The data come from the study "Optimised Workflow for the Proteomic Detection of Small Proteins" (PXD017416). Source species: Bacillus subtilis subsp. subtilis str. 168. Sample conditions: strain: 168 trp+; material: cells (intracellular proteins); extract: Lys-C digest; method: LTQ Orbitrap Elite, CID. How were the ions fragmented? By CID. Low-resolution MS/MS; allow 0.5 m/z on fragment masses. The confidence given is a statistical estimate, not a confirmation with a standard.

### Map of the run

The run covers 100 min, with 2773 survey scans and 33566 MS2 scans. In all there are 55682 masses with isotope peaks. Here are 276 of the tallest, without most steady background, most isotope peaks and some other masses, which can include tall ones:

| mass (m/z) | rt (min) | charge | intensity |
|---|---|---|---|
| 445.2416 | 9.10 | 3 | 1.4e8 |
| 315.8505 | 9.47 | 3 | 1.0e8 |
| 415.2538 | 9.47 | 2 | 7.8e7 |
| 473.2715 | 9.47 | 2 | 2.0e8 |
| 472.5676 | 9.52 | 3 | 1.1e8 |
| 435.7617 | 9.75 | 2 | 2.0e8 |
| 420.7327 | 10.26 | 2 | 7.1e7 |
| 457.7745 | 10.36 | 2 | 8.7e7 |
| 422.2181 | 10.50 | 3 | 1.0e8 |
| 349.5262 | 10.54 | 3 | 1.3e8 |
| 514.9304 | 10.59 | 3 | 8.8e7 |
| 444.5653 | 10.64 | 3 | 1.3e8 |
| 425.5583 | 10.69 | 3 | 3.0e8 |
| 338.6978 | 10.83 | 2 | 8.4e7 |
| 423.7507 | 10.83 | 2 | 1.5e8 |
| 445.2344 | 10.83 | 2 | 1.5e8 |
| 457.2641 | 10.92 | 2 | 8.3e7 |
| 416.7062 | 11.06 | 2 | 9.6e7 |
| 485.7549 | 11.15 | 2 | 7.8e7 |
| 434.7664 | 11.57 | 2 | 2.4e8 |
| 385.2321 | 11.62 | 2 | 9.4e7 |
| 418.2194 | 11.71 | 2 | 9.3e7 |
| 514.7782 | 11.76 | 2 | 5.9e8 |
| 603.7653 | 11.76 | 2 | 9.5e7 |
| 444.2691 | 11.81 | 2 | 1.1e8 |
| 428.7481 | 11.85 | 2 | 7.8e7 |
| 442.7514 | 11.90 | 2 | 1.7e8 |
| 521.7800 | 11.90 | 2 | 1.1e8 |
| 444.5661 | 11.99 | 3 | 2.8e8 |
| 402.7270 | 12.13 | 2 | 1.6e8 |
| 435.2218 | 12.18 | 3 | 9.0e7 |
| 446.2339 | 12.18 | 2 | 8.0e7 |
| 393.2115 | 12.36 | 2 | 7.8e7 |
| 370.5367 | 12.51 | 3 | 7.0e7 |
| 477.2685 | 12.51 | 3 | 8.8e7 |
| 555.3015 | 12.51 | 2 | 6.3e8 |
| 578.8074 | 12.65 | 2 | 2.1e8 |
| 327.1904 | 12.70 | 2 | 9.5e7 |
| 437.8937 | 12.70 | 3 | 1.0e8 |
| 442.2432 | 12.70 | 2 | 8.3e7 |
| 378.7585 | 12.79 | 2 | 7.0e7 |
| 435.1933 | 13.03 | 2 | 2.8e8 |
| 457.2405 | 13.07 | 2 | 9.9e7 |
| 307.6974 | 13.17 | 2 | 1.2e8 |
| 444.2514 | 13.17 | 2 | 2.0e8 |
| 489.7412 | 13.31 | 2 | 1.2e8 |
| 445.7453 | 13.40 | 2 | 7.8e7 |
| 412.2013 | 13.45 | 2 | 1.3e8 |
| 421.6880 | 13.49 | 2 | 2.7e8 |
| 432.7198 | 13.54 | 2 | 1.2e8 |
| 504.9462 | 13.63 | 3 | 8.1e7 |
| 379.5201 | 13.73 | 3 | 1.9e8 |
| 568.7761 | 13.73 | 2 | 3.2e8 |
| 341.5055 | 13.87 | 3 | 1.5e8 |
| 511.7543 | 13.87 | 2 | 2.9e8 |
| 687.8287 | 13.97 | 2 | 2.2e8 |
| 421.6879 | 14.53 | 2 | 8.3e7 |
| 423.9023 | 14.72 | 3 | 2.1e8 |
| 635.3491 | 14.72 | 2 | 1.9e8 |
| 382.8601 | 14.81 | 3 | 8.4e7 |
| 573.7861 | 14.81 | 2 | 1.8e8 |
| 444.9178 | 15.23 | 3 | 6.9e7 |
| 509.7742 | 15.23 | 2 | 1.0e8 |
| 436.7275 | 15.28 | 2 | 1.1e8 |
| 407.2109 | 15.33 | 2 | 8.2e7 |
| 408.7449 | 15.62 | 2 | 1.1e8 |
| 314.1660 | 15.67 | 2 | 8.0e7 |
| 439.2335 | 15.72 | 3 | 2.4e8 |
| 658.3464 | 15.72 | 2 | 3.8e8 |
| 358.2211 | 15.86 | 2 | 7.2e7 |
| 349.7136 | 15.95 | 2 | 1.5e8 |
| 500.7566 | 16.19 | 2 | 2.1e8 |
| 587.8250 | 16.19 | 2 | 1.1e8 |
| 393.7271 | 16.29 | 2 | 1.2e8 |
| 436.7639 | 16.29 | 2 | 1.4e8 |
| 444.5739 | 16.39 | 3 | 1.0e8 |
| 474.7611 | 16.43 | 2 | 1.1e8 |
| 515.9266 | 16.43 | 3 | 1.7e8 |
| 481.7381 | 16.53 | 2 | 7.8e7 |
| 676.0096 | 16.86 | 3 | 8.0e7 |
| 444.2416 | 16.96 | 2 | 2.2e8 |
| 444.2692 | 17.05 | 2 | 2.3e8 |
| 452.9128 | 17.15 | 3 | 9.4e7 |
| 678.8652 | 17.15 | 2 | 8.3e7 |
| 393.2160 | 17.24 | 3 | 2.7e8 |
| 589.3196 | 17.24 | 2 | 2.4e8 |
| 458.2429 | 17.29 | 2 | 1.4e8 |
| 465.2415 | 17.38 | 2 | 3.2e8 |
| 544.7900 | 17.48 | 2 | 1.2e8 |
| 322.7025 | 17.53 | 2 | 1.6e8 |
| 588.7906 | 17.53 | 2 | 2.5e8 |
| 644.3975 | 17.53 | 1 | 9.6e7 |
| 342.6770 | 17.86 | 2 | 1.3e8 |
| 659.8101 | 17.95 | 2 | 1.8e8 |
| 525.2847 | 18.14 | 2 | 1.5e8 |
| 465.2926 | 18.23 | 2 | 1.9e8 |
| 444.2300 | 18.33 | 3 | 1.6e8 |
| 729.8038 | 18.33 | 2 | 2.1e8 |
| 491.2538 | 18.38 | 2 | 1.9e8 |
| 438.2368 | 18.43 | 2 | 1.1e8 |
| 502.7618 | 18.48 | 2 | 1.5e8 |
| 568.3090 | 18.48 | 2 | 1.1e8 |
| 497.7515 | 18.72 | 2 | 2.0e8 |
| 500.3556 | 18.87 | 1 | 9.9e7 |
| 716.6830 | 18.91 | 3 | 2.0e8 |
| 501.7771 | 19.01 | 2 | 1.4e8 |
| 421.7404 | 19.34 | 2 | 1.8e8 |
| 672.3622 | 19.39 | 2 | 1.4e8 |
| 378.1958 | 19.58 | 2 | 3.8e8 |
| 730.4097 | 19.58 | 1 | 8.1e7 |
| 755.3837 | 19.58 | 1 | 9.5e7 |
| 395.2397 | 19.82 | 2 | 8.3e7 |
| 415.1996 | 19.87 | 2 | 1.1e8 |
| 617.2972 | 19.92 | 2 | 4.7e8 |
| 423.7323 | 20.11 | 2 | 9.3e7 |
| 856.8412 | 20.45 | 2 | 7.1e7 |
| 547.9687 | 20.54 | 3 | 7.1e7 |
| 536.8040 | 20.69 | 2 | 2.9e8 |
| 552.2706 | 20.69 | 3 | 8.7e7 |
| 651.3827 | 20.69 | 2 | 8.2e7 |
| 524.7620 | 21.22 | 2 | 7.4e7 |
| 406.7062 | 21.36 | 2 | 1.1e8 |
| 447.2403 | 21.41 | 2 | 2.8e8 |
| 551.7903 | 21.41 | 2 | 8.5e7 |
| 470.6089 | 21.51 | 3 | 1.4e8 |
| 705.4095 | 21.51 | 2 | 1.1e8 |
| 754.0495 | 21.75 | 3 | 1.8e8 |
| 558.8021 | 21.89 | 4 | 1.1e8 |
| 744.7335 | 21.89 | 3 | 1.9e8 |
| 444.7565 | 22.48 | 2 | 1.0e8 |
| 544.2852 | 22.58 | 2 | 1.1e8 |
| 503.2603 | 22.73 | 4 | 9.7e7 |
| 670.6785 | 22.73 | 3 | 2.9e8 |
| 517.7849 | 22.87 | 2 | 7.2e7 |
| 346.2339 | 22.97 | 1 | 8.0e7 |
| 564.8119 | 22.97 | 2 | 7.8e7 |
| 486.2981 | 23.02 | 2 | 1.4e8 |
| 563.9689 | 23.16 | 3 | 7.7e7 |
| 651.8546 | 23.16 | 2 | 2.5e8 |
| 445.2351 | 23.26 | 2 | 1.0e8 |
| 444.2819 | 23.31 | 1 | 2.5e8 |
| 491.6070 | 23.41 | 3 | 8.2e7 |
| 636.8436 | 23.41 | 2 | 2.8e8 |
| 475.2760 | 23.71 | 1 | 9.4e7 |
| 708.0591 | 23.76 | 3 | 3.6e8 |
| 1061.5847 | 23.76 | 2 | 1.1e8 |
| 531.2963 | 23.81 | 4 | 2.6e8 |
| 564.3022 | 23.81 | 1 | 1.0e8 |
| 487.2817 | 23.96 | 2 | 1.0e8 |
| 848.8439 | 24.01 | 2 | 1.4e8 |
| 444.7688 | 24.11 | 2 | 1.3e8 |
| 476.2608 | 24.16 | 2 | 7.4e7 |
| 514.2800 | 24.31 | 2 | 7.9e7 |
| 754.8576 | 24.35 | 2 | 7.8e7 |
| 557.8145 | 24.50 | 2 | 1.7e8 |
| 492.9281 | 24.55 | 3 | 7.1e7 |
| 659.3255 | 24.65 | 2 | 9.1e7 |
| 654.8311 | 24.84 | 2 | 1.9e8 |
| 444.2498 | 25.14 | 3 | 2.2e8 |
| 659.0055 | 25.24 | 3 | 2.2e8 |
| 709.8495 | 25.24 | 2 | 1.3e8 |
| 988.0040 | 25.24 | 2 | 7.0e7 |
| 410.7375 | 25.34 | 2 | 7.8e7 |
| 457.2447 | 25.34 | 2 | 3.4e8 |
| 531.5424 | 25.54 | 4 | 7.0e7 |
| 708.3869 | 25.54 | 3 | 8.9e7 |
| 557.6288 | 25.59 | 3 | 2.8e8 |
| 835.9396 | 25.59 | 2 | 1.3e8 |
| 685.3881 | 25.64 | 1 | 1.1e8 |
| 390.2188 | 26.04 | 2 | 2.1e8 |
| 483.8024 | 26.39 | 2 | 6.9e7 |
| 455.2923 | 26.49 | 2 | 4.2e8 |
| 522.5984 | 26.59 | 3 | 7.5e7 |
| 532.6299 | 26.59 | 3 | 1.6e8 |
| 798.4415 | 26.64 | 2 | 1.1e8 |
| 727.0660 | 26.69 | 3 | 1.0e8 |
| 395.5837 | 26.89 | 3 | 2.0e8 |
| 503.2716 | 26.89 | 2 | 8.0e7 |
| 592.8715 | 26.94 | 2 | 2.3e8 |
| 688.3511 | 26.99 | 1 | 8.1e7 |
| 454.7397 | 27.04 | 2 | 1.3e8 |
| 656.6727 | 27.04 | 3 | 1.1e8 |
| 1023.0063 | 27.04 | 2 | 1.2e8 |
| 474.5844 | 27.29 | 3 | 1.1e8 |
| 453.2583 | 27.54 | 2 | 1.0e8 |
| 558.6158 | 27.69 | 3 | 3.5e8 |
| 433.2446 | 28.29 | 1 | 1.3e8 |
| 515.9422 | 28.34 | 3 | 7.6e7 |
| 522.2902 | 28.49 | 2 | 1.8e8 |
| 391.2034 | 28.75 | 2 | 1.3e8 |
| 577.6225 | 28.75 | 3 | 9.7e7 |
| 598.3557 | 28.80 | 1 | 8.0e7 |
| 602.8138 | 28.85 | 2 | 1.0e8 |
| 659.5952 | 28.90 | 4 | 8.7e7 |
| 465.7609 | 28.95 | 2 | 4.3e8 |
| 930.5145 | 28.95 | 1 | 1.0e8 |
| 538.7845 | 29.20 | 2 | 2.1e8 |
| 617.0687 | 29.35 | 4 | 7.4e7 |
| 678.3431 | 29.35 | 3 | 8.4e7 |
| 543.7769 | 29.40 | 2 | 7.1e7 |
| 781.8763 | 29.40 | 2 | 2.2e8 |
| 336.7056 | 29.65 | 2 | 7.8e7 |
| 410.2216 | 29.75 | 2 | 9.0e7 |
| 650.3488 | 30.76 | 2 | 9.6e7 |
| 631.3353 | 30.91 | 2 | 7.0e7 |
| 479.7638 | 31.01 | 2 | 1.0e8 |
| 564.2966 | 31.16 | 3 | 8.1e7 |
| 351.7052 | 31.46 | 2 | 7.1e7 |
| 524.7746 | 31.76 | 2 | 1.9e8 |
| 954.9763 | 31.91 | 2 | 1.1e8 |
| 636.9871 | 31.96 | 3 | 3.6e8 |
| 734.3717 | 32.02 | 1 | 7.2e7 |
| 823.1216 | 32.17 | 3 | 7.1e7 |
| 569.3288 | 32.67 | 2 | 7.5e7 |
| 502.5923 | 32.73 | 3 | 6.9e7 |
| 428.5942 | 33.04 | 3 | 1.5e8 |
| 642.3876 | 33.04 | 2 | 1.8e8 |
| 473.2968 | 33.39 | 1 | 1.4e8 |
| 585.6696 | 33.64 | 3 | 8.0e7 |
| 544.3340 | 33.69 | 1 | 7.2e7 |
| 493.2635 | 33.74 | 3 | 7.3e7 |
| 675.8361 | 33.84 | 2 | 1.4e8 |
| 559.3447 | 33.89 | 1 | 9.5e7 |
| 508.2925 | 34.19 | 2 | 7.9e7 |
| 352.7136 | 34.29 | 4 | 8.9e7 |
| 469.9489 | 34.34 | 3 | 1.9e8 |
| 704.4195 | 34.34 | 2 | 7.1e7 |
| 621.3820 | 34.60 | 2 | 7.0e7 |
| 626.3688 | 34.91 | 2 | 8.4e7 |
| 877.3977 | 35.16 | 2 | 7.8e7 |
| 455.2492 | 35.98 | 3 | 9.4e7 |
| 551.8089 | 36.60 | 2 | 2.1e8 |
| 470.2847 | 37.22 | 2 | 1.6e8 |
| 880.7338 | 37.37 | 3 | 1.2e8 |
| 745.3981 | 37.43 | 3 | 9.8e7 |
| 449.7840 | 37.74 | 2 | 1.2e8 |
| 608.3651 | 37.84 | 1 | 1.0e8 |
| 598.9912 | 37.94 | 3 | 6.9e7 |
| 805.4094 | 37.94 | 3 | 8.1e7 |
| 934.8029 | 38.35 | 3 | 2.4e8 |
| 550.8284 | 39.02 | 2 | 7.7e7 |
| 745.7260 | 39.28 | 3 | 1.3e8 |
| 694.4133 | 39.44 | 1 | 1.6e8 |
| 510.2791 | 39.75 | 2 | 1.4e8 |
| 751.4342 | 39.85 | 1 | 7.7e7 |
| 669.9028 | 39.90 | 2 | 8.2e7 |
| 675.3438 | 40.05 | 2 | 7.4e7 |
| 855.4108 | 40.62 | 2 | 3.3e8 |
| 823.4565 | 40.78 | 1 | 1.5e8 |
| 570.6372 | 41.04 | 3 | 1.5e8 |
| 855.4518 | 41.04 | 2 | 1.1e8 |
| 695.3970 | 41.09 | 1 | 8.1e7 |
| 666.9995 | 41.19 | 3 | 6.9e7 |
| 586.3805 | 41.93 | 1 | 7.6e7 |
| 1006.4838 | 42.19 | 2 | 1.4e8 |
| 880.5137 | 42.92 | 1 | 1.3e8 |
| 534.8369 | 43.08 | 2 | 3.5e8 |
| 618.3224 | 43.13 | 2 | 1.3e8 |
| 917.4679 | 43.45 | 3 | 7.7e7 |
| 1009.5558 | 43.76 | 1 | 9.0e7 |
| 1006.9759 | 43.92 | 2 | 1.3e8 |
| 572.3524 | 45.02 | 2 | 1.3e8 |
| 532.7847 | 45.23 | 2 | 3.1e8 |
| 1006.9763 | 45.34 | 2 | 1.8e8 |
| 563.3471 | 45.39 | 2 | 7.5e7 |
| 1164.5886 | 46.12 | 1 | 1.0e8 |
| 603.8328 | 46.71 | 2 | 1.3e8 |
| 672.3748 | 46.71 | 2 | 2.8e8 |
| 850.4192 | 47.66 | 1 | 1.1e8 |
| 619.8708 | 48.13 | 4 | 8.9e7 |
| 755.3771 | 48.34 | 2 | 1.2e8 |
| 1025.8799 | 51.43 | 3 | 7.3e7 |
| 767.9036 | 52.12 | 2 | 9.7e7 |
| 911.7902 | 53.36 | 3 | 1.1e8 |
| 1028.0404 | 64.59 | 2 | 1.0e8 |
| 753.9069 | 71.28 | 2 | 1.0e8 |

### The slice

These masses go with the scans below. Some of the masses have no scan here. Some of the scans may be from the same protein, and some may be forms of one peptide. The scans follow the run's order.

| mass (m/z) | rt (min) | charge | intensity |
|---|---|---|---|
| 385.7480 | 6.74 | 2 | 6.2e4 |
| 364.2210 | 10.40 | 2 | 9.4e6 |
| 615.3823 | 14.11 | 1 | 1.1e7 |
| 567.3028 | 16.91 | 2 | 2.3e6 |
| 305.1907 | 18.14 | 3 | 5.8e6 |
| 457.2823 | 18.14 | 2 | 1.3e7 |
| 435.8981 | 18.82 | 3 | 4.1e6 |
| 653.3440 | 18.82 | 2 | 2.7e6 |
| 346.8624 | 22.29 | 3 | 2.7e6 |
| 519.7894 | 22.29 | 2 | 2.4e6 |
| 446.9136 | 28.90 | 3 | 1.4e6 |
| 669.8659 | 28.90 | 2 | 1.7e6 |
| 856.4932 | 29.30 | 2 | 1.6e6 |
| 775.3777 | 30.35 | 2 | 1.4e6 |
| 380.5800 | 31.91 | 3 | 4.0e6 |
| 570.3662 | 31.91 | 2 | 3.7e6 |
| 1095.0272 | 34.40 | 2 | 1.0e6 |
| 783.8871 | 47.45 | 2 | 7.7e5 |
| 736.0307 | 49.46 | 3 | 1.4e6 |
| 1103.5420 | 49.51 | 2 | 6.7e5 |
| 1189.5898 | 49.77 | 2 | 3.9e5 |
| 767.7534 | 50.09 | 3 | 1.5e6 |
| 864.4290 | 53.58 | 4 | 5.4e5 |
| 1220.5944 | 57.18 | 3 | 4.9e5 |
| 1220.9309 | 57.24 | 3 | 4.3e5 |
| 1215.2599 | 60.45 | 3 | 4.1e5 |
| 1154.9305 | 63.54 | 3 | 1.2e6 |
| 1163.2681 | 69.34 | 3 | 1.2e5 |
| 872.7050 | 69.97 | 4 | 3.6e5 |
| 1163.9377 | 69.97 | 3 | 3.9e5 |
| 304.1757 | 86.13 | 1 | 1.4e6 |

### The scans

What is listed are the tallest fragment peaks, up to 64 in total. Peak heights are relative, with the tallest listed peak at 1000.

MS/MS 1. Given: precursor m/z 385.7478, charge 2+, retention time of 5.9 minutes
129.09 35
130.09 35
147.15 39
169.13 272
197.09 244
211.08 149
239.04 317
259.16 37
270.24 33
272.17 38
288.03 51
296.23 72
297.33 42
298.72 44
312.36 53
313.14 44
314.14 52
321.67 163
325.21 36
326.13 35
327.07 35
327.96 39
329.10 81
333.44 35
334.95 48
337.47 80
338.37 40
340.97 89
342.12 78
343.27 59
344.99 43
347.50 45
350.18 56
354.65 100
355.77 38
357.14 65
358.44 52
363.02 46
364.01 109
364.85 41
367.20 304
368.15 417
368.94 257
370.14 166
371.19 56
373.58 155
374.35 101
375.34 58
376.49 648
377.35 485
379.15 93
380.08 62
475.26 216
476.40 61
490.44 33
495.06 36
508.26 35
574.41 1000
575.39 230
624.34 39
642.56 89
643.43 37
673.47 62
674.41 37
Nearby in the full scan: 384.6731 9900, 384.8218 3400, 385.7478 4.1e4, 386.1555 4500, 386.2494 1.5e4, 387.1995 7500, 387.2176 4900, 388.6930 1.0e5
Likeliest peptide: PVVTRAK
Match probability: 95%
Protein: Large ribosomal subunit protein uL5 (rplE, P12877)
Ions assigned: 574.41 y(5), 376.49 prec-H2O++, 169.13 a(2), 197.09 b(2), 575.39 y(5) iso1, 475.26 y(4), 379.15 b(4)-H2O, 296.23 b(3), 673.47 y(6), 476.40 y(4) iso1, 147.15 y(1), 624.34 b(6), 130.09 y(1)-NH3, 129.09 y(1)-H2O

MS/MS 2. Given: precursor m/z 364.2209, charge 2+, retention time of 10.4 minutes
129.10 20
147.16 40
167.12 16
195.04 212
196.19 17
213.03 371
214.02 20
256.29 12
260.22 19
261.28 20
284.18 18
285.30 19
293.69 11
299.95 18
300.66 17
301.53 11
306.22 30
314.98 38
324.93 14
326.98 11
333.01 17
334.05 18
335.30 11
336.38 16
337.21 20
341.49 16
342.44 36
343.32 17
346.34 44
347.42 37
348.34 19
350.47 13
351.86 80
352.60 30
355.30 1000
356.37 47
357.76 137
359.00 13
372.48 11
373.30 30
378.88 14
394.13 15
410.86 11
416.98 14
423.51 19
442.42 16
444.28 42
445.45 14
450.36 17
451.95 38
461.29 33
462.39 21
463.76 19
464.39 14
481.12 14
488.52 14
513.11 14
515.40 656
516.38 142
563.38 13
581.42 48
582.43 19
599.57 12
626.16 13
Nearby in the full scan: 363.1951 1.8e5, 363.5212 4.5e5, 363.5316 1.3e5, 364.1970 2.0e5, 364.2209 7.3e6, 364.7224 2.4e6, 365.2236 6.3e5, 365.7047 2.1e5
Likeliest peptide: LAVAPEK
Match probability: 45%
Lower-ranked matches: LVAAPEK (confidence 25%); none of these (confidence 30%)
The order of two neighbouring residues is in doubt.
Protein: Intracellular iron chaperone frataxin (fra, Q797E6), if the peptide is right
Ions assigned (first sequence): 581.42 b(6), 444.28 y(4), 147.16 y(1), 373.30 y(3), 582.43 b(6) iso1, 445.45 y(4) iso1

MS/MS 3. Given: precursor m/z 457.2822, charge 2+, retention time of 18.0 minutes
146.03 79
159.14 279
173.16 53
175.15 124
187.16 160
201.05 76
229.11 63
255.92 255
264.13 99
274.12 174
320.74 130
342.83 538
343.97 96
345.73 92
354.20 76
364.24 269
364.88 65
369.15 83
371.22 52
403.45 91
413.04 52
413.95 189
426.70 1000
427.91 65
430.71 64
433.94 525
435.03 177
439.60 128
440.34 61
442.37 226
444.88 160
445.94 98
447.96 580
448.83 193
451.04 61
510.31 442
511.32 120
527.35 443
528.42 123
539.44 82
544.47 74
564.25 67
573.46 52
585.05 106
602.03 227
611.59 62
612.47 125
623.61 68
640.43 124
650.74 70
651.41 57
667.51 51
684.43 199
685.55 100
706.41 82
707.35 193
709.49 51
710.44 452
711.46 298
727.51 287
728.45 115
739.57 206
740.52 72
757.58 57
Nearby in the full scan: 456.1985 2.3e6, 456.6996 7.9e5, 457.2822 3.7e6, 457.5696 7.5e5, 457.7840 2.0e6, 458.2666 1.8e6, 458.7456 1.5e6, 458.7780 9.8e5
Likeliest peptide: SVSLPRVR
Match probability: 99%
Protein: Large ribosomal subunit protein uL5 (rplE, P12877)
Ions assigned: 447.96 prec-H2O++, 710.44 y(6)-NH3, 527.35 y(4), 510.31 y(4)-NH3, 727.51 y(6), 159.14 a(2), 364.24 y(6)++, 739.57 b(7), 413.95 y(7)++, 274.12 b(3) or y(2), 187.16 b(2), 320.74 y(5)++ or b(6)++, 175.15 y(1), 640.43 y(5) or b(6), 528.42 y(4) iso1, 511.32 y(4)-NH3 iso1, 728.45 y(6) iso1, 369.15 b(4)-H2O, 740.52 b(7) iso1, 709.49 y(6)-H2O

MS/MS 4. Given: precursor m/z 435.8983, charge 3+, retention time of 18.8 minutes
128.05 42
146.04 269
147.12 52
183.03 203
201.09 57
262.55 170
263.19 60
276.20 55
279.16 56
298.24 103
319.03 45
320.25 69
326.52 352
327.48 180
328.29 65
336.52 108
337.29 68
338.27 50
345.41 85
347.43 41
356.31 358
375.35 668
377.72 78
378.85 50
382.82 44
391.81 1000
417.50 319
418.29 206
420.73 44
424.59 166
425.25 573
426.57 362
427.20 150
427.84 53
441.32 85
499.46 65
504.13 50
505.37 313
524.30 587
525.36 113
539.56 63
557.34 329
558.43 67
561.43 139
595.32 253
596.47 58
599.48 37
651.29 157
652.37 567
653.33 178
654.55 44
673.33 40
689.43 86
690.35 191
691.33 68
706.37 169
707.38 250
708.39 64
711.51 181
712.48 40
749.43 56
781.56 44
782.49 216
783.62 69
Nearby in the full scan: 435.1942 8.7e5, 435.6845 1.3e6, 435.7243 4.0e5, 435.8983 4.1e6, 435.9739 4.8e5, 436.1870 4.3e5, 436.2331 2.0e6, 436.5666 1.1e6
Likeliest peptide: ALRTDPGAVYDK
Match probability: 99%
Protein: 3-isopropylmalate dehydratase large subunit (leuC, P80858)
Ions assigned: 391.81 b(8)++, 375.35 y(7)++, 524.30 y(4), 425.25 y(3), 652.37 y(6), 356.31 b(7)++, 326.52 y(6)++, 557.34 b(5), 595.32 y(5), 782.49 b(8), 711.51 b(7), 653.33 y(6) iso1, 561.43 y(10)++, 525.36 y(4) iso1, 298.24 y(5)++, 441.32 b(9)++, 783.62 b(8) iso1, 558.43 b(5) iso1, 596.47 y(5) iso1, 749.43 y(7), 279.16 b(5)++, 712.48 b(7) iso1

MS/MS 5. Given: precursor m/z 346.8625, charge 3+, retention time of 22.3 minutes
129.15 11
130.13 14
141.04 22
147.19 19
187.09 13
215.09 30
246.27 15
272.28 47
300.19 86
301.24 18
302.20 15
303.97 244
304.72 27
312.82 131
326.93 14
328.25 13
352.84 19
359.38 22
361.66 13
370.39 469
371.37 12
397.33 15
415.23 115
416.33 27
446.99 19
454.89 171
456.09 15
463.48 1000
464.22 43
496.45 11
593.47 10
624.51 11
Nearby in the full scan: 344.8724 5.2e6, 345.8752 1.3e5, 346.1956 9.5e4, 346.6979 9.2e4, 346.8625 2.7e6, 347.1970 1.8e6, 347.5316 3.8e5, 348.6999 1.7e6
Likeliest peptide: IWDQHIVK
Match probability: 99%
Protein: 3-isopropylmalate dehydratase large subunit (leuC, P80858)
Ions assigned: 463.48 y(7)++, 370.39 y(6)++, 312.82 y(5)++, 415.23 b(3), 300.19 b(2), 416.33 b(3) iso1, 359.38 y(3)

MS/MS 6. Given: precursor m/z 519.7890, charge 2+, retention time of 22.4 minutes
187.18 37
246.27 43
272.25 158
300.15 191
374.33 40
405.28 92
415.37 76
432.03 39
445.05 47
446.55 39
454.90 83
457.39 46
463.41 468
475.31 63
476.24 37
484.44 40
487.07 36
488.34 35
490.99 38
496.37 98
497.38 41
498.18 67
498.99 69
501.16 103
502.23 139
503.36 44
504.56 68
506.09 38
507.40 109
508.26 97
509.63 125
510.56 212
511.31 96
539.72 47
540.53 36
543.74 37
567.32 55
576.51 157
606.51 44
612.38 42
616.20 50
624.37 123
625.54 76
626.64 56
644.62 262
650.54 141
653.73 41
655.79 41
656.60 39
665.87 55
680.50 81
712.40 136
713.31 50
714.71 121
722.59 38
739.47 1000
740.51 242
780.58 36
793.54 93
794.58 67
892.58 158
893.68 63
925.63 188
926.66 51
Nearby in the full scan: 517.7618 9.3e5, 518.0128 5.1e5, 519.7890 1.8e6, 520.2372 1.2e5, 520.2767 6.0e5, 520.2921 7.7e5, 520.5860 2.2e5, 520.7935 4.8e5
The same neutral mass as scan 5, in a different charge state and at about the same time. Recurring here: that scan's b(2), b(3) and y(7)++.
Likeliest peptide: IWDQHIVK
Match probability: 99%
Protein: 3-isopropylmalate dehydratase large subunit (leuC, P80858)
Ions assigned: 739.47 y(6), 463.41 y(7)++, 740.51 y(6) iso1, 300.15 b(2), 925.63 y(7), 892.58 b(7), 272.25 a(2), 624.37 y(5), 496.37 y(4), 793.54 b(6), 680.50 b(5), 415.37 b(3), 893.68 b(7) iso1, 926.66 y(7) iso1, 246.27 y(2), 497.38 y(4) iso1

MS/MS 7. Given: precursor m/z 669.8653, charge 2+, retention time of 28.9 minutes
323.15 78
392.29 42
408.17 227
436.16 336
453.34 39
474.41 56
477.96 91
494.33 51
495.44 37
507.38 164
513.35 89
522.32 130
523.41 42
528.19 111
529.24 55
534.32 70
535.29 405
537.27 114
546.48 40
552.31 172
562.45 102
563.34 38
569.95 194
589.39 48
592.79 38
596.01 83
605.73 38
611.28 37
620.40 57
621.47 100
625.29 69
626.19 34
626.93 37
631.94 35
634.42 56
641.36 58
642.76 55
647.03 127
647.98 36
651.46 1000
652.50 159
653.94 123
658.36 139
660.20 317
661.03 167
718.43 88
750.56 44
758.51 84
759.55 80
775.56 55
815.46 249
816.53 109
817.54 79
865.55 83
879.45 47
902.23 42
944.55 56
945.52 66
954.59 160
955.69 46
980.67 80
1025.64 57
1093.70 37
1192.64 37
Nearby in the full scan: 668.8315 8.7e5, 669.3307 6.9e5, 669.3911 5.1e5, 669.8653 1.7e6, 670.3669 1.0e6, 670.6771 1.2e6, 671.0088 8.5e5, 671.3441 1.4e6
Likeliest peptide: VTIAHVEDDIVK
Match probability: 99%
Protein: Intracellular iron chaperone frataxin (fra, Q797E6)
Ions assigned: 569.95 y(10)++, 954.59 y(8), 522.32 b(5), 621.47 b(6), 477.96 y(8)++, 513.35 y(9)++, 718.43 y(6), 865.55 b(8), 980.67 b(9), 620.40 y(11)++, 1025.64 y(9), 474.41 y(4), 494.33 a(5), 589.39 y(5), 955.69 y(8) iso1, 750.56 b(7), 523.41 b(5) iso1, 1192.64 b(11), 1093.70 b(10)

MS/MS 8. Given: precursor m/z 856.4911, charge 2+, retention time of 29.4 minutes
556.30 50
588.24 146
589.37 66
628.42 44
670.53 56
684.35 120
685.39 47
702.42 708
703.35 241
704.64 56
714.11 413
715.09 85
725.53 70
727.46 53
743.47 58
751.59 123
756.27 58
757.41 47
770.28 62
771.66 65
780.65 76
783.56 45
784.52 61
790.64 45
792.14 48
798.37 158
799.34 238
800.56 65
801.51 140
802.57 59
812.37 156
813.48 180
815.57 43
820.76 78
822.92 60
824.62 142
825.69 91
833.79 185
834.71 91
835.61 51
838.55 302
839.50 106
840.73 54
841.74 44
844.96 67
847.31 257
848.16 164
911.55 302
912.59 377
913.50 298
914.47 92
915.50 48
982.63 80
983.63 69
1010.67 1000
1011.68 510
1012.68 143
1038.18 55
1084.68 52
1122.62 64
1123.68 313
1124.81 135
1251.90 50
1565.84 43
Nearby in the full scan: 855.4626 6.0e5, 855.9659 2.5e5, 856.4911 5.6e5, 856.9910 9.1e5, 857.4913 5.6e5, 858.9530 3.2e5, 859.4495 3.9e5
Likeliest peptide: VADSVRAIVVPGSQSVK
Match probability: 99%
Protein: 3-isopropylmalate dehydratase large subunit (leuC, P80858)
Ions assigned: 1010.67 b(10), 702.42 y(7), 1011.68 b(10) iso1, 714.11 y(14)++, 911.55 b(9), 847.31 prec-H2O++, 703.35 y(7) iso1, 812.37 b(8), 588.24 y(6)-NH3, 801.51 y(8), 684.35 y(7)-H2O, 982.63 a(10), 589.37 y(6)-NH3 iso1, 771.66 y(15)++, 802.57 y(8) iso1, 670.53 y(13)++, 1084.68 y(11), 628.42 b(6), 1565.84 b(16)

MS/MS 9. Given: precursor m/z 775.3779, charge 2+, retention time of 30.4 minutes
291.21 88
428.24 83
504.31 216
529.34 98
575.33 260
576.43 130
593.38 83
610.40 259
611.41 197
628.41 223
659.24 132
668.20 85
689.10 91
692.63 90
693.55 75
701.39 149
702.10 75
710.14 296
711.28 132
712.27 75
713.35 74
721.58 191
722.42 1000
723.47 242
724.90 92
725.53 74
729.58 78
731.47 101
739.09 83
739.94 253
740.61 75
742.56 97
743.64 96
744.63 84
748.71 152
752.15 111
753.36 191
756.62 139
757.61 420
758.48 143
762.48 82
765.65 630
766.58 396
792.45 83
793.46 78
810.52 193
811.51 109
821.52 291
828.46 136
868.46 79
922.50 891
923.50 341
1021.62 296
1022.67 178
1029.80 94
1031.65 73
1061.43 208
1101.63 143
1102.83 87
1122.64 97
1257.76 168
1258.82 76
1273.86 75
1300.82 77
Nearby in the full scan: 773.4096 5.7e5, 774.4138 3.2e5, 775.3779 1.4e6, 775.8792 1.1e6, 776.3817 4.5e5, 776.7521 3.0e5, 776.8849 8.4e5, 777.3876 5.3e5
Likeliest peptide: TPDNTVTVFAGQD(cam)K
Match probability: 70%
Lower-ranked matches: none of these (confidence 30%)
Protein: Bacilliredoxin BrxA (brxA, P54170), if the peptide is right
Ions assigned: 722.42 y(6), 922.50 y(8), 923.50 y(8) iso1, 1021.62 y(9), 821.52 y(7), 575.33 y(5), 610.40 b(6)-H2O, 723.47 y(6) iso1, 628.41 b(6), 504.31 y(4), 810.52 b(8)-H2O, 1022.67 y(9) iso1, 701.39 a(7), 828.46 b(8), 576.43 y(5) iso1, 811.51 b(8)-H2O iso1, 529.34 b(5), 1122.64 y(10), 724.90 y(13)++, 428.24 b(4), 729.58 b(7)

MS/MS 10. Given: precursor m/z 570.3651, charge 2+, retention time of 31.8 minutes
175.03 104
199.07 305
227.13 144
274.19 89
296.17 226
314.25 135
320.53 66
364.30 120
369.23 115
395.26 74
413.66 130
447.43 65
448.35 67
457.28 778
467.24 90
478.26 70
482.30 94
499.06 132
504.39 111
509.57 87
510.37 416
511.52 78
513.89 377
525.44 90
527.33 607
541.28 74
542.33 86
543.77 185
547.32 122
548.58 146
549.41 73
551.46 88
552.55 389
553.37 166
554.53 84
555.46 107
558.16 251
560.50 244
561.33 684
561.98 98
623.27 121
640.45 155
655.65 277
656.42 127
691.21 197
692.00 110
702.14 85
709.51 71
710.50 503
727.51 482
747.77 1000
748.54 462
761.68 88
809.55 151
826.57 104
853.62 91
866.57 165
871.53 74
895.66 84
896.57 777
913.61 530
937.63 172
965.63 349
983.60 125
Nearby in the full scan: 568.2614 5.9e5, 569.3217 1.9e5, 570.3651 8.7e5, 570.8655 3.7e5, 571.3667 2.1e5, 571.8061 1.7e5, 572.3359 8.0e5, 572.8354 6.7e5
Against scan 3, this peptide measures about 226.17 Da heavier. The peaks in common include that scan's y(1), y(4), y(6) and y(6)++. Shifted by that mass: scan 3's b(7) to 965.63 (b(9) here).
Likeliest peptide: LISVSLPRVR
Match probability: 99%
Protein: Large ribosomal subunit protein uL5 (rplE, P12877)
Ions assigned: 457.28 y(8)++, 896.57 y(8)-NH3, 561.33 prec-H2O++, 527.33 y(4), 913.61 y(8), 710.50 b(7), 727.51 y(6), 510.37 y(4)-NH3, 513.89 y(9)++, 965.63 b(9), 199.07 a(2), 296.17 b(3)-H2O, 937.63 a(9), 866.57 b(8), 640.45 y(5), 809.55 y(7)-NH3, 227.13 b(2), 314.25 b(3), 364.30 y(6)++, 826.57 y(7), 175.03 y(1), 482.30 b(5)-H2O, 274.19 y(2), 511.52 y(4)-NH3 iso1, 395.26 b(4)-H2O, 709.51 y(6)-H2O, 448.35 y(8)-H2O++

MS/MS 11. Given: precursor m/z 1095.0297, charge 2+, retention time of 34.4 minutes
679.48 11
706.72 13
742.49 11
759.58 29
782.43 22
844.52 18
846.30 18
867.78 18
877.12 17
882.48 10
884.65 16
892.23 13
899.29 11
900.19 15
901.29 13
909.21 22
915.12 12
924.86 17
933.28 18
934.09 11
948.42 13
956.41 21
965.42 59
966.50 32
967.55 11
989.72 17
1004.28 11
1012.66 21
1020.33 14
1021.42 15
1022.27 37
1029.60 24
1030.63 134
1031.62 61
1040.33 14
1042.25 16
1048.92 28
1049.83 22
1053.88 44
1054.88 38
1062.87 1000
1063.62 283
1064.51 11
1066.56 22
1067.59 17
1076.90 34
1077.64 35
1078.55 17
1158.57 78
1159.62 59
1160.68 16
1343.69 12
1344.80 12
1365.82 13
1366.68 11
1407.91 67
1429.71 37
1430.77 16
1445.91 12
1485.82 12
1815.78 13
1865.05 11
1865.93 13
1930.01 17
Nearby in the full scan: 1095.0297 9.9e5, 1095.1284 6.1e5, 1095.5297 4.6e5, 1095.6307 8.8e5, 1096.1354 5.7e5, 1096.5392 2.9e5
Likeliest peptide: M(ox)REYFTGQEPSSPSMALLK with an M+1 precursor
Match probability: 99%
Protein: Bacilliredoxin BrxA (brxA, P54170)
Ions assigned: 1030.63 y(10), 1158.57 b(9), 1031.62 y(10) iso1, 1429.71 b(12), 759.58 y(7), 1029.60 b(8), 1430.77 b(12) iso1

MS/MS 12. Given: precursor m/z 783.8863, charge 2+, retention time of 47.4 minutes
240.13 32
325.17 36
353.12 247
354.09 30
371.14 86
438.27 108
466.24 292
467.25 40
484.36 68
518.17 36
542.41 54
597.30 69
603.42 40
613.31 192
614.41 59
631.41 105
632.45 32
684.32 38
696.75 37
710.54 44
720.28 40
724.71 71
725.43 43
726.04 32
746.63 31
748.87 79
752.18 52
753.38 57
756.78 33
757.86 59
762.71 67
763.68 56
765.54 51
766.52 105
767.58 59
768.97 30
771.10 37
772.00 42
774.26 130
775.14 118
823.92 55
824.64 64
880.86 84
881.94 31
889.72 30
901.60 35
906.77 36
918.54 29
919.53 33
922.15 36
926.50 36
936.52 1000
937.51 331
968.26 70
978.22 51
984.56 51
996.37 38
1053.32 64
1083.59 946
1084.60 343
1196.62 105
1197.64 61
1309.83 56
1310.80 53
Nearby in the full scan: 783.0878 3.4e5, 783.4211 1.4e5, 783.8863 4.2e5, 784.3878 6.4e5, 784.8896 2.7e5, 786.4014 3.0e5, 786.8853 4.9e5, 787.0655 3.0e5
Likeliest peptide: EQLIFPEID(cam)YDK
Match probability: 40%
Lower-ranked matches: EQLIFPEIDYD(cam)K (confidence 35%); none of these (confidence 25%)
The peaks do not settle the modification site.
Protein: Large ribosomal subunit protein uL5 (rplE, P12877), if the peptide is right
Ions assigned (first sequence): 936.52 y(7), 1083.59 y(8), 1084.60 y(8) iso1, 937.51 y(7) iso1, 466.24 b(4)-H2O, 353.12 b(3)-H2O, 613.31 b(5)-H2O, 1196.62 y(9), 631.41 b(5), 371.14 b(3), 597.30 y(4), 484.36 b(4), 1197.64 y(9) iso1, 1309.83 y(10), 542.41 y(8)++, 1310.80 y(10) iso1, 603.42 a(5), 919.53 y(7)-NH3, 240.13 b(2)-H2O, 632.45 b(5) iso1, 354.09 b(3)-H2O iso1, 918.54 y(7)-H2O

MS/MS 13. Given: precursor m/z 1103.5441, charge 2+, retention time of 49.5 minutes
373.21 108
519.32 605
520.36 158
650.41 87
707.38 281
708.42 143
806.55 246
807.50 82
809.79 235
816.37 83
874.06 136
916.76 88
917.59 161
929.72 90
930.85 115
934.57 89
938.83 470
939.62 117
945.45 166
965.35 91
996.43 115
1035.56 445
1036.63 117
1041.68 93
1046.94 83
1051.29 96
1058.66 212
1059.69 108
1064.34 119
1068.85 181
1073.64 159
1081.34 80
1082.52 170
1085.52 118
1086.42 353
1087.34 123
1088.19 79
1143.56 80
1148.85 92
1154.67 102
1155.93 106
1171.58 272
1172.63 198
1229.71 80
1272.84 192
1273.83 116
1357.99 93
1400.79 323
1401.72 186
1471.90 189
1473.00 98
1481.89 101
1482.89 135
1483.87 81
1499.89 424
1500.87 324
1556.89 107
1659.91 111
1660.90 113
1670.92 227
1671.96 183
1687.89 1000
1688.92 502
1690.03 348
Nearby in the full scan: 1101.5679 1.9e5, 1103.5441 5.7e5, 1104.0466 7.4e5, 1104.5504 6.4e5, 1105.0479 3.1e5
Likeliest peptide: NTDEEARELLTQVGMPFQK
Match probability: 99%
Protein: Large ribosomal subunit protein uL5 (rplE, P12877)
Ions assigned: 1687.89 b(15), 519.32 y(4), 1688.92 b(15) iso1, 938.83 y(16)++, 1035.56 y(9), 1499.89 b(13), 1500.87 b(13) iso1, 1400.79 b(12), 707.38 y(6), 1171.58 b(10), 806.55 y(7), 809.79 y(14)++, 1670.92 b(15)-NH3, 1058.66 b(9), 1172.63 b(10) iso1, 1272.84 b(11), 1401.72 b(12) iso1, 1671.96 b(15)-NH3 iso1, 945.45 b(8), 917.59 y(8)-NH3 or a(8), 520.36 y(4) iso1, 708.42 y(6) iso1, 874.06 y(15)++, 1482.89 b(13)-NH3, 1036.63 y(9) iso1, 1273.83 b(11) iso1, 1059.69 b(9) iso1, 1556.89 b(14), 1154.67 b(10)-NH3, 1481.89 b(13)-H2O, 1148.85 y(10), 934.57 y(8), 650.41 y(5), 816.37 b(7), 1046.94 y(18)++, 807.50 y(7) iso1, 1483.87 b(13)-NH3 iso1, 1143.56 a(10)

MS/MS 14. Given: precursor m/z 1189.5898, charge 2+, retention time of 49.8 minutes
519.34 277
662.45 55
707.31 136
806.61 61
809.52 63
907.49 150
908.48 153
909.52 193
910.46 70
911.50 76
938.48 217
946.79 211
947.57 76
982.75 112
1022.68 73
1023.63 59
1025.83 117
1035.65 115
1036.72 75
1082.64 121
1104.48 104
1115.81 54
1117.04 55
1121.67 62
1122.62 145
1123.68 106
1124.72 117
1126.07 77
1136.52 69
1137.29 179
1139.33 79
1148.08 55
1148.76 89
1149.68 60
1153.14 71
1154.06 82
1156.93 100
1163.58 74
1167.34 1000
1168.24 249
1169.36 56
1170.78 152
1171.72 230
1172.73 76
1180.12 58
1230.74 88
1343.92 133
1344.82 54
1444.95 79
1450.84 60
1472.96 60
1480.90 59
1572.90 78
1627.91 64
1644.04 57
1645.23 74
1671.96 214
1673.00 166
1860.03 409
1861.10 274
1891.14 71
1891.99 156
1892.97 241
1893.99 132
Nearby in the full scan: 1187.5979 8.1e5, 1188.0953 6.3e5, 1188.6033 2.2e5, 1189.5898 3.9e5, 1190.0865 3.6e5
Relative to scan 13, this peptide measures about 172.09 Da heavier. Recurring here: scan 13's y(4), y(7), y(9), y(10), y(14)++ and y(16)++. Moved by the same mass: scan 13's b(9) to 1230.74 (b(11) here), b(11) to 1444.95 (b(13) here), b(12) to 1572.90 (b(14) here), b(13) to 1671.96 (b(15) here), b(15) to 1860.03 (b(17) here).
Likeliest peptide: TANTDEEARELLTQVGMPFQK
Match probability: 99%
Protein: Large ribosomal subunit protein uL5 (rplE, P12877)
Ions assigned: 1860.03 b(17), 519.34 y(4), 1861.10 b(17) iso1, 938.48 y(16)++, 1671.96 b(15), 1673.00 b(15) iso1, 1035.65 y(9), 1148.76 y(10), 1230.74 b(11), 1139.33 y(20)++, 1444.95 b(13), 1572.90 b(14), 1036.72 y(9) iso1, 809.52 y(14)++, 806.61 y(7), 1149.68 y(10) iso1

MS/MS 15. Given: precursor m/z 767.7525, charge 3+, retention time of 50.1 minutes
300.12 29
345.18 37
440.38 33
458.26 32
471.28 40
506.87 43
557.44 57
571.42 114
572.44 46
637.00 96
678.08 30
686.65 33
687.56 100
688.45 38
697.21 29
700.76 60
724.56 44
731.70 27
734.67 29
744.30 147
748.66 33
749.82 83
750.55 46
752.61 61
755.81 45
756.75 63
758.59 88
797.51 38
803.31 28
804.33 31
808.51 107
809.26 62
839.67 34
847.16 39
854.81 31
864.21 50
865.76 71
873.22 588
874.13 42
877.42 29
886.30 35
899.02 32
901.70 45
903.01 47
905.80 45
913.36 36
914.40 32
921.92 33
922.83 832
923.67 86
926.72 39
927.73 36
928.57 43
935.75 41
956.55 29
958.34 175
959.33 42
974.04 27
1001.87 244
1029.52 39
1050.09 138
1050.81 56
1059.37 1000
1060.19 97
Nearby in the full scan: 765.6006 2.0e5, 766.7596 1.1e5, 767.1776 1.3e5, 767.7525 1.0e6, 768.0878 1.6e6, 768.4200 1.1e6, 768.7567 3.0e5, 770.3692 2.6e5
Likeliest peptide: AIDSAVEELTFIAGQK(cam)PVVTR
Match probability: 75%
Lower-ranked matches: none of these (confidence 25%)
Protein: Large ribosomal subunit protein uL5 (rplE, P12877), if the peptide is right
Ions assigned: 1059.37 y(19)++, 922.83 y(16)++, 873.22 y(15)++, 1001.87 y(18)++, 958.34 y(17)++, 744.30 y(13)++ or y(20)+++, 1050.09 y(19)-H2O++, 571.42 y(5), 808.51 y(14)++, 687.56 y(12)++, 637.00 y(11)++, 557.44 b(6), 572.44 y(5) iso1, 928.57 b(9), 1029.52 b(10), 797.51 b(8)-H2O, 458.26 b(5), 300.12 b(3)

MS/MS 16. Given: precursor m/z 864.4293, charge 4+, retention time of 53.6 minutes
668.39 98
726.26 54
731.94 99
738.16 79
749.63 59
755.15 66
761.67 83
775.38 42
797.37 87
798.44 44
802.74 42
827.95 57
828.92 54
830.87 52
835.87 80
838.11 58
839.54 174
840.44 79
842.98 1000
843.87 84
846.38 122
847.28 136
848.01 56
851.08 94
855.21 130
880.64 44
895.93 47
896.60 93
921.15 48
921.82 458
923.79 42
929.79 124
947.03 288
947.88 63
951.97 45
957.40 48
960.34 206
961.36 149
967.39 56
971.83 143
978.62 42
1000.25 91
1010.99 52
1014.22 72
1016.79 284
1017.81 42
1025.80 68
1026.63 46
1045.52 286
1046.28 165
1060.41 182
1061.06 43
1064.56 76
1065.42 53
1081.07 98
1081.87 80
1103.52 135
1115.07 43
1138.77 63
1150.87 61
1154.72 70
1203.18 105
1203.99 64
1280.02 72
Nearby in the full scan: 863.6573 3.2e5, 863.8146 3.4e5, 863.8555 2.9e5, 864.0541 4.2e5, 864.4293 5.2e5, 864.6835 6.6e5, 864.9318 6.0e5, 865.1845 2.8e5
Likeliest peptide: QLVVPMRRELTGAGFEELTTAEEVENFMEK with an M+1 precursor
Match probability: 90%
Lower-ranked matches: QLVVPMRRELTGAGFEELTTAEEVEN(deam)FMEK (confidence 10%)
A deamidated peptide is hard to tell from a heavier isotope of the unmodified one.
Protein: Bacilliredoxin BrxA (brxA, P54170)
Ions assigned (first sequence): 1016.79 b(27)+++, 1060.41 b(28)+++, 1103.52 b(29)+++ or y(29)-H2O+++, 929.79 y(24)+++ or b(25)+++, 668.39 y(5) or b(6), 896.60 y(7), 797.37 y(6), 1064.56 b(19)++, 1014.22 b(18)++, 798.44 y(6) iso1

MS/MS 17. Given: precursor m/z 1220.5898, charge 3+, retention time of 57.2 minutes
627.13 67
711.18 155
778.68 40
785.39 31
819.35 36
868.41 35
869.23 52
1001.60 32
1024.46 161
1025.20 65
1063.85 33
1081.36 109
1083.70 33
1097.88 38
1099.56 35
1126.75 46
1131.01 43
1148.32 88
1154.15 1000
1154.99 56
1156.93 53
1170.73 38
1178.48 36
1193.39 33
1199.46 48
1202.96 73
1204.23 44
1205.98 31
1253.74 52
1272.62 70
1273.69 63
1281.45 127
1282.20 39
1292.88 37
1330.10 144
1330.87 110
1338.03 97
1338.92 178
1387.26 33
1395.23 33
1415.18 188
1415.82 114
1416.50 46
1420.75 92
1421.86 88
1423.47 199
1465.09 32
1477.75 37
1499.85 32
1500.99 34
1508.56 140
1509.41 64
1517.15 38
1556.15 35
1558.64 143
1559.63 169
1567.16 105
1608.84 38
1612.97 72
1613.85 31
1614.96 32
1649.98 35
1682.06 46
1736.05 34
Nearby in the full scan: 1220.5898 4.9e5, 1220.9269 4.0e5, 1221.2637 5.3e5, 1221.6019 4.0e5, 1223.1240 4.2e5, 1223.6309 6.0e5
Likeliest peptide: no confident match

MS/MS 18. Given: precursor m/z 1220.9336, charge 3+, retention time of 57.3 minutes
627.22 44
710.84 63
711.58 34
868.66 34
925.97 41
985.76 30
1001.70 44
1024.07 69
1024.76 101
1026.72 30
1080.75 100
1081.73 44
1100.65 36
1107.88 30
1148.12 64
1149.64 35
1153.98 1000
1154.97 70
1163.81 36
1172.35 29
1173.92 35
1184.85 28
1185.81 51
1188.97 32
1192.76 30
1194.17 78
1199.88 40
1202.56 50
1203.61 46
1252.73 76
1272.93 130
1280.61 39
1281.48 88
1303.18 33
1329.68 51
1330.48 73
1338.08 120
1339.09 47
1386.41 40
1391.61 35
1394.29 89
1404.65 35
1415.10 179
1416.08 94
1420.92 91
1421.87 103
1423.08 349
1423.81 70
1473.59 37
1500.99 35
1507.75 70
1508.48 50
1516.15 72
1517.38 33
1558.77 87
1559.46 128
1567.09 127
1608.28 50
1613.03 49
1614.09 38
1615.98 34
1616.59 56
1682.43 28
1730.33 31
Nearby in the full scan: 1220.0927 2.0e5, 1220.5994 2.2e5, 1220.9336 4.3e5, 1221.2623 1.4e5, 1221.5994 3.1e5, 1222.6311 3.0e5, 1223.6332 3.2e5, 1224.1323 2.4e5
Likeliest peptide: ISPMVTWGIN(deam)PGM(ox)VLPVDSEVPAPESFSAEDDKK with an M+1 precursor
Match probability: 80%
Lower-ranked matches: ISPM(ox)VTWGINPGMVLPVDSEVPAPESFSAEDDKK with an M+2 precursor (confidence 5%); none of these (confidence 15%)
Protein: 3-isopropylmalate dehydratase large subunit (leuC, P80858)
Ions assigned (first sequence): 1153.98 y(32)+++, 1423.08 y(27)++, 1567.09 y(29)++, 1338.08 y(25)++, 1080.75 y(20)++, 1420.92 y(13), 1252.73 y(11), 1516.15 y(28)++, 1024.07 y(19)++, 925.97 y(17)++, 1280.61 y(24)++, 1100.65 b(10), 1730.33 y(32)++

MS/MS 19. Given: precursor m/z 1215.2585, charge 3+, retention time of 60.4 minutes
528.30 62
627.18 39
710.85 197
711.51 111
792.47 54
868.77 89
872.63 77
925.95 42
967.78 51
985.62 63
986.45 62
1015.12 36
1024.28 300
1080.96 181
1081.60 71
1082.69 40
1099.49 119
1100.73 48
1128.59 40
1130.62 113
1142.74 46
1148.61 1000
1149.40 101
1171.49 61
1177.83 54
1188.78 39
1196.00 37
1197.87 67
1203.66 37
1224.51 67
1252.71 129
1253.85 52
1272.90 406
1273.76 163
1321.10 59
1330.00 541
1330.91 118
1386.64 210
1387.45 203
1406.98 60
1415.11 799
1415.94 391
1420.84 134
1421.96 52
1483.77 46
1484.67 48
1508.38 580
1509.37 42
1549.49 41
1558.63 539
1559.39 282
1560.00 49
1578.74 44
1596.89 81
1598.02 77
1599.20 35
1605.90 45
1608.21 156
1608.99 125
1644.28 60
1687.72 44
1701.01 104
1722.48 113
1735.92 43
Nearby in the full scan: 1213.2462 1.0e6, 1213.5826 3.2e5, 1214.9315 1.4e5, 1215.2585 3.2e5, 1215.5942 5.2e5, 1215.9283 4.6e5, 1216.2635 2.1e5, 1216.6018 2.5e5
Likeliest peptide: no peptide assigned

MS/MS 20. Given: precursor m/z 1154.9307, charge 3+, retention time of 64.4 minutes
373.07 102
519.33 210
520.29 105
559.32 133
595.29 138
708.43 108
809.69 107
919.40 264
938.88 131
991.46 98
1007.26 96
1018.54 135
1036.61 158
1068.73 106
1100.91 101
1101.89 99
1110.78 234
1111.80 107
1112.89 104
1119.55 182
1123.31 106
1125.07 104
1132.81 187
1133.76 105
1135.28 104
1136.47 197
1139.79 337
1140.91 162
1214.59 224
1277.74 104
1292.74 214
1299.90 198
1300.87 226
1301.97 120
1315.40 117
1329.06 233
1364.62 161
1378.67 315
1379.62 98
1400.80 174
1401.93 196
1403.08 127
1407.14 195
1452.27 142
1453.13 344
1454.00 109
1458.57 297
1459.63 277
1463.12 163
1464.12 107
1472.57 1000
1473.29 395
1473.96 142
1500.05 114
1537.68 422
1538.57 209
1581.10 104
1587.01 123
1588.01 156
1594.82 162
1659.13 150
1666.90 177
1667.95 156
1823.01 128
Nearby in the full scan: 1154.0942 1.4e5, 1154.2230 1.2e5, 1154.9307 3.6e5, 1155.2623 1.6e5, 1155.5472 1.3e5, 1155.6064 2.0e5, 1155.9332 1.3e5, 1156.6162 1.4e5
Likeliest peptide: VRGMDIVIVTTANTDEEARELLTQ(deam)VGMPFQK
Match probability: 70%
Lower-ranked matches: VRGMDIVIVTTANTDEEARELLTQVGMPFQ(deam)K (confidence 5%); none of these (confidence 25%)
The peaks do not settle the modification site.
Protein: Large ribosomal subunit protein uL5 (rplE, P12877), if the peptide is right
Ions assigned (first sequence): 1472.57 b(27)++, 1453.13 y(26)++, 1139.79 y(20)++, 1378.67 b(25)++, 1329.06 b(24)++, 1214.59 b(22)++, 519.33 y(4), 1407.14 b(26)++, 1594.82 b(29)++, 1036.61 y(9) or b(19)++, 1659.13 b(30)++, 1018.54 y(9)-H2O, 559.32 b(5), 938.88 y(16)++ or b(26)+++, 1587.01 b(15)

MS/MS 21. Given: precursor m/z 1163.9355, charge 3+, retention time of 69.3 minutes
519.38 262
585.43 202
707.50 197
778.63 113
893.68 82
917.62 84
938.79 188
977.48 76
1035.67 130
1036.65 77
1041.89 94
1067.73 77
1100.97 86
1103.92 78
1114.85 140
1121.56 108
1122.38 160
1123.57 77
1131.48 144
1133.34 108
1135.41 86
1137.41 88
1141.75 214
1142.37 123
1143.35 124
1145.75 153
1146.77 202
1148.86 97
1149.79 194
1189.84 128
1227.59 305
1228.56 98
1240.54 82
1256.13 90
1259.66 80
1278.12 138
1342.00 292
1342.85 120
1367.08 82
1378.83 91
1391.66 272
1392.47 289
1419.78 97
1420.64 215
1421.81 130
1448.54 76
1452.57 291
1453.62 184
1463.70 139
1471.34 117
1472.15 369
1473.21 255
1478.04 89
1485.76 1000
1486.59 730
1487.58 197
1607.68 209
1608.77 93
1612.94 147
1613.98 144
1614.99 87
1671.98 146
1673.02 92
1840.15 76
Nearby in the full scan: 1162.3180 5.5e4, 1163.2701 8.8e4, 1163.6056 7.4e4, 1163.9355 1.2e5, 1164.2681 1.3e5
Likeliest peptide: unknown

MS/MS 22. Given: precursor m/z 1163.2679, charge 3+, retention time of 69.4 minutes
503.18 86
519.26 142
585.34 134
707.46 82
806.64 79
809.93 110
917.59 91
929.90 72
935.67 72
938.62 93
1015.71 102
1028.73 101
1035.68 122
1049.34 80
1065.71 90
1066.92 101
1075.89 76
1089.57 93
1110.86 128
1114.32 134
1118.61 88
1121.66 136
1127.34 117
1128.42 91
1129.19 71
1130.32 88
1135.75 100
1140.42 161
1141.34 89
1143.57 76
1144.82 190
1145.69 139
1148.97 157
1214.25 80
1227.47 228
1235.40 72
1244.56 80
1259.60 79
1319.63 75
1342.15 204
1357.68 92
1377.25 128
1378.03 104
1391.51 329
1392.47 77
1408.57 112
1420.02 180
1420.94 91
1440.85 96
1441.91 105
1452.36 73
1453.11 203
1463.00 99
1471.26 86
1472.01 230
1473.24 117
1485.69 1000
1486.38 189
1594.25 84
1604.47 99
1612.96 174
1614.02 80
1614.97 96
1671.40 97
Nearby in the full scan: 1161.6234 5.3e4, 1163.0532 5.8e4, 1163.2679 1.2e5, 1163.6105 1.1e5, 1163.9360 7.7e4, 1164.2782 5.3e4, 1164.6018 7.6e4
Likeliest peptide: (+26)-VRGMDIVIVTTANTDEEARELLTQVGMPFQK
Match probability: 30%
Lower-ranked matches: none of these (confidence 70%)
Protein: Large ribosomal subunit protein uL5 (rplE, P12877), if the peptide is right
Ions assigned: 1485.69 b(27)++, 1391.51 b(25)++, 1227.47 b(22)++, 1342.15 b(24)++, 1420.02 b(26)++, 1612.96 b(15), 1148.97 y(10), 519.26 y(4), 585.34 b(5), 1114.32 b(20)++, 1110.86 b(10), 1035.68 y(9), 1671.40 b(30)++, 938.62 y(16)++, 917.59 y(8)-NH3, 707.46 y(6), 1614.02 b(15) iso1, 806.64 y(7), 1452.36 y(26)++

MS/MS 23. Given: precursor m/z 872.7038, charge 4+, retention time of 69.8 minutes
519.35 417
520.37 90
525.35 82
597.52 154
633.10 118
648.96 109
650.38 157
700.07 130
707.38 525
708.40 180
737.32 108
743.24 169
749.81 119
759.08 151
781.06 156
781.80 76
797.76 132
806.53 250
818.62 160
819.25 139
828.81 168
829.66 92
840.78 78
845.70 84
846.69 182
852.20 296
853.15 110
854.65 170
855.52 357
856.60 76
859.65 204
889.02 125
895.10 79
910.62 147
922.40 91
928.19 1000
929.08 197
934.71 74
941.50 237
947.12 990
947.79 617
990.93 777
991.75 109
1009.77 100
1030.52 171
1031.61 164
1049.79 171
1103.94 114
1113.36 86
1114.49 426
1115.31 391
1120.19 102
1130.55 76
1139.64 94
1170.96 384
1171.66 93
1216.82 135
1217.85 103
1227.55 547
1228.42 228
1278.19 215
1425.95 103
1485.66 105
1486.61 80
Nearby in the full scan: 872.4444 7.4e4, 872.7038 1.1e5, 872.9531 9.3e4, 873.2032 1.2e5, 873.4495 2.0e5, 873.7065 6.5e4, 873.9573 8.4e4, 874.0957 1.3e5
Likeliest peptide: (+26)-VRGMDIVIVTTANTDEEARELLTQVGMPFQK
Match probability: 30%
Lower-ranked matches: none of these (confidence 70%)
Protein: Large ribosomal subunit protein uL5 (rplE, P12877), if the peptide is right
Ions assigned: 928.19 b(25)+++, 947.12 b(26)+++, 990.93 b(27)+++, 1227.55 b(22)++, 707.38 y(6), 1114.49 b(20)++, 519.35 y(4), 1170.96 b(21)++, 806.53 y(7), 708.40 y(6) iso1, 1049.79 b(19)++, 743.24 b(20)+++, 650.38 y(5), 781.06 b(21)+++, 910.62 b(8), 1103.94 y(19)++, 1485.66 b(27)++, 1009.77 b(9), 520.37 y(4) iso1, 895.10 b(24)+++, 934.71 y(8)

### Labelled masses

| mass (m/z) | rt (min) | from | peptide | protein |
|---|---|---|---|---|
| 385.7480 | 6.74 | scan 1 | PVVTRAK | rplE |
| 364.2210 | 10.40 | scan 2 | LAVAPEK (only a guess) | fra, if the peptide is right |
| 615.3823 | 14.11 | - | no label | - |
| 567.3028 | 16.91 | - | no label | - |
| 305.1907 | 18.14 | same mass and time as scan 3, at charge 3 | SVSLPRVR | rplE |
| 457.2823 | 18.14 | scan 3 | SVSLPRVR | rplE |
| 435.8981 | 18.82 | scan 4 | ALRTDPGAVYDK | leuC |
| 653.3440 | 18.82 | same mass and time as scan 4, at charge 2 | ALRTDPGAVYDK | leuC |
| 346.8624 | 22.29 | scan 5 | IWDQHIVK | leuC |
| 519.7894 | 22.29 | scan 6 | IWDQHIVK | leuC |
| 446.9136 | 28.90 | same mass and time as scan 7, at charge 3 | VTIAHVEDDIVK | fra |
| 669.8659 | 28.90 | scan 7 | VTIAHVEDDIVK | fra |
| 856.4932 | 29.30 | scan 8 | VADSVRAIVVPGSQSVK | leuC |
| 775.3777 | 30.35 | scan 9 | TPDNTVTVFAGQD(cam)K (uncertain) | brxA, if the peptide is right |
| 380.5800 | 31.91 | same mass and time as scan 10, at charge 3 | LISVSLPRVR | rplE |
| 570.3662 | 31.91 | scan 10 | LISVSLPRVR | rplE |
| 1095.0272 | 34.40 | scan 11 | M(ox)REYFTGQEPSSPSMALLK with an M+1 precursor | brxA |
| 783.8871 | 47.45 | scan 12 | EQLIFPEID(cam)YDK (only a guess) | rplE, if the peptide is right |
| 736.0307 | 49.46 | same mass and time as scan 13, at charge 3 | NTDEEARELLTQVGMPFQK | rplE |
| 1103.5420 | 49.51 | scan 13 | NTDEEARELLTQVGMPFQK | rplE |
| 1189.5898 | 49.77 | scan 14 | TANTDEEARELLTQVGMPFQK | rplE |
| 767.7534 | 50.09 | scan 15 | AIDSAVEELTFIAGQK(cam)PVVTR (uncertain) | rplE, if the peptide is right |
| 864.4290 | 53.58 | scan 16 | QLVVPMRRELTGAGFEELTTAEEVENFMEK with an M+1 precursor | brxA |
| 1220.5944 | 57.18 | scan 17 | no label | - |
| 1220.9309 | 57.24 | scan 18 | ISPMVTWGIN(deam)PGM(ox)VLPVDSEVPAPESFSAEDDKK with an M+1 precursor (modification uncertain) | leuC |
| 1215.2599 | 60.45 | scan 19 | no label | - |
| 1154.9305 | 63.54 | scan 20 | VRGMDIVIVTTANTDEEARELLTQ(deam)VGMPFQK (uncertain) | rplE, if the peptide is right |
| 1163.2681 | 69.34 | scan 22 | (+26)-VRGMDIVIVTTANTDEEARELLTQVGMPFQK (only a guess) | rplE, if the peptide is right |
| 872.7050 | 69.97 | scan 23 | (+26)-VRGMDIVIVTTANTDEEARELLTQVGMPFQK (only a guess) | rplE, if the peptide is right |
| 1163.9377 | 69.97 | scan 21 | no label | - |
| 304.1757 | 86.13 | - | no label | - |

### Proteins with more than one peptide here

- Scans 1, 3, 10, 13 and 14: 5 peptides of Large ribosomal subunit protein uL5 (rplE, P12877). These scans cover residues 65-71, 103-112 and 159-179 of its 179 residues. Scans 12, 15, 20, 22 and 23 may belong here too.
- Scans 4, 5, 6, 8 and 18: 4 peptides of 3-isopropylmalate dehydratase large subunit (leuC, P80858). These scans cover residues 10-17, 264-275, 284-317 and 367-383 of its 472 residues.
- Scans 11 and 16: 2 peptides of Bacilliredoxin BrxA (brxA, P54170). These scans cover residues 11-40 and 93-111 of its 144 residues. Scan 9 may belong here too.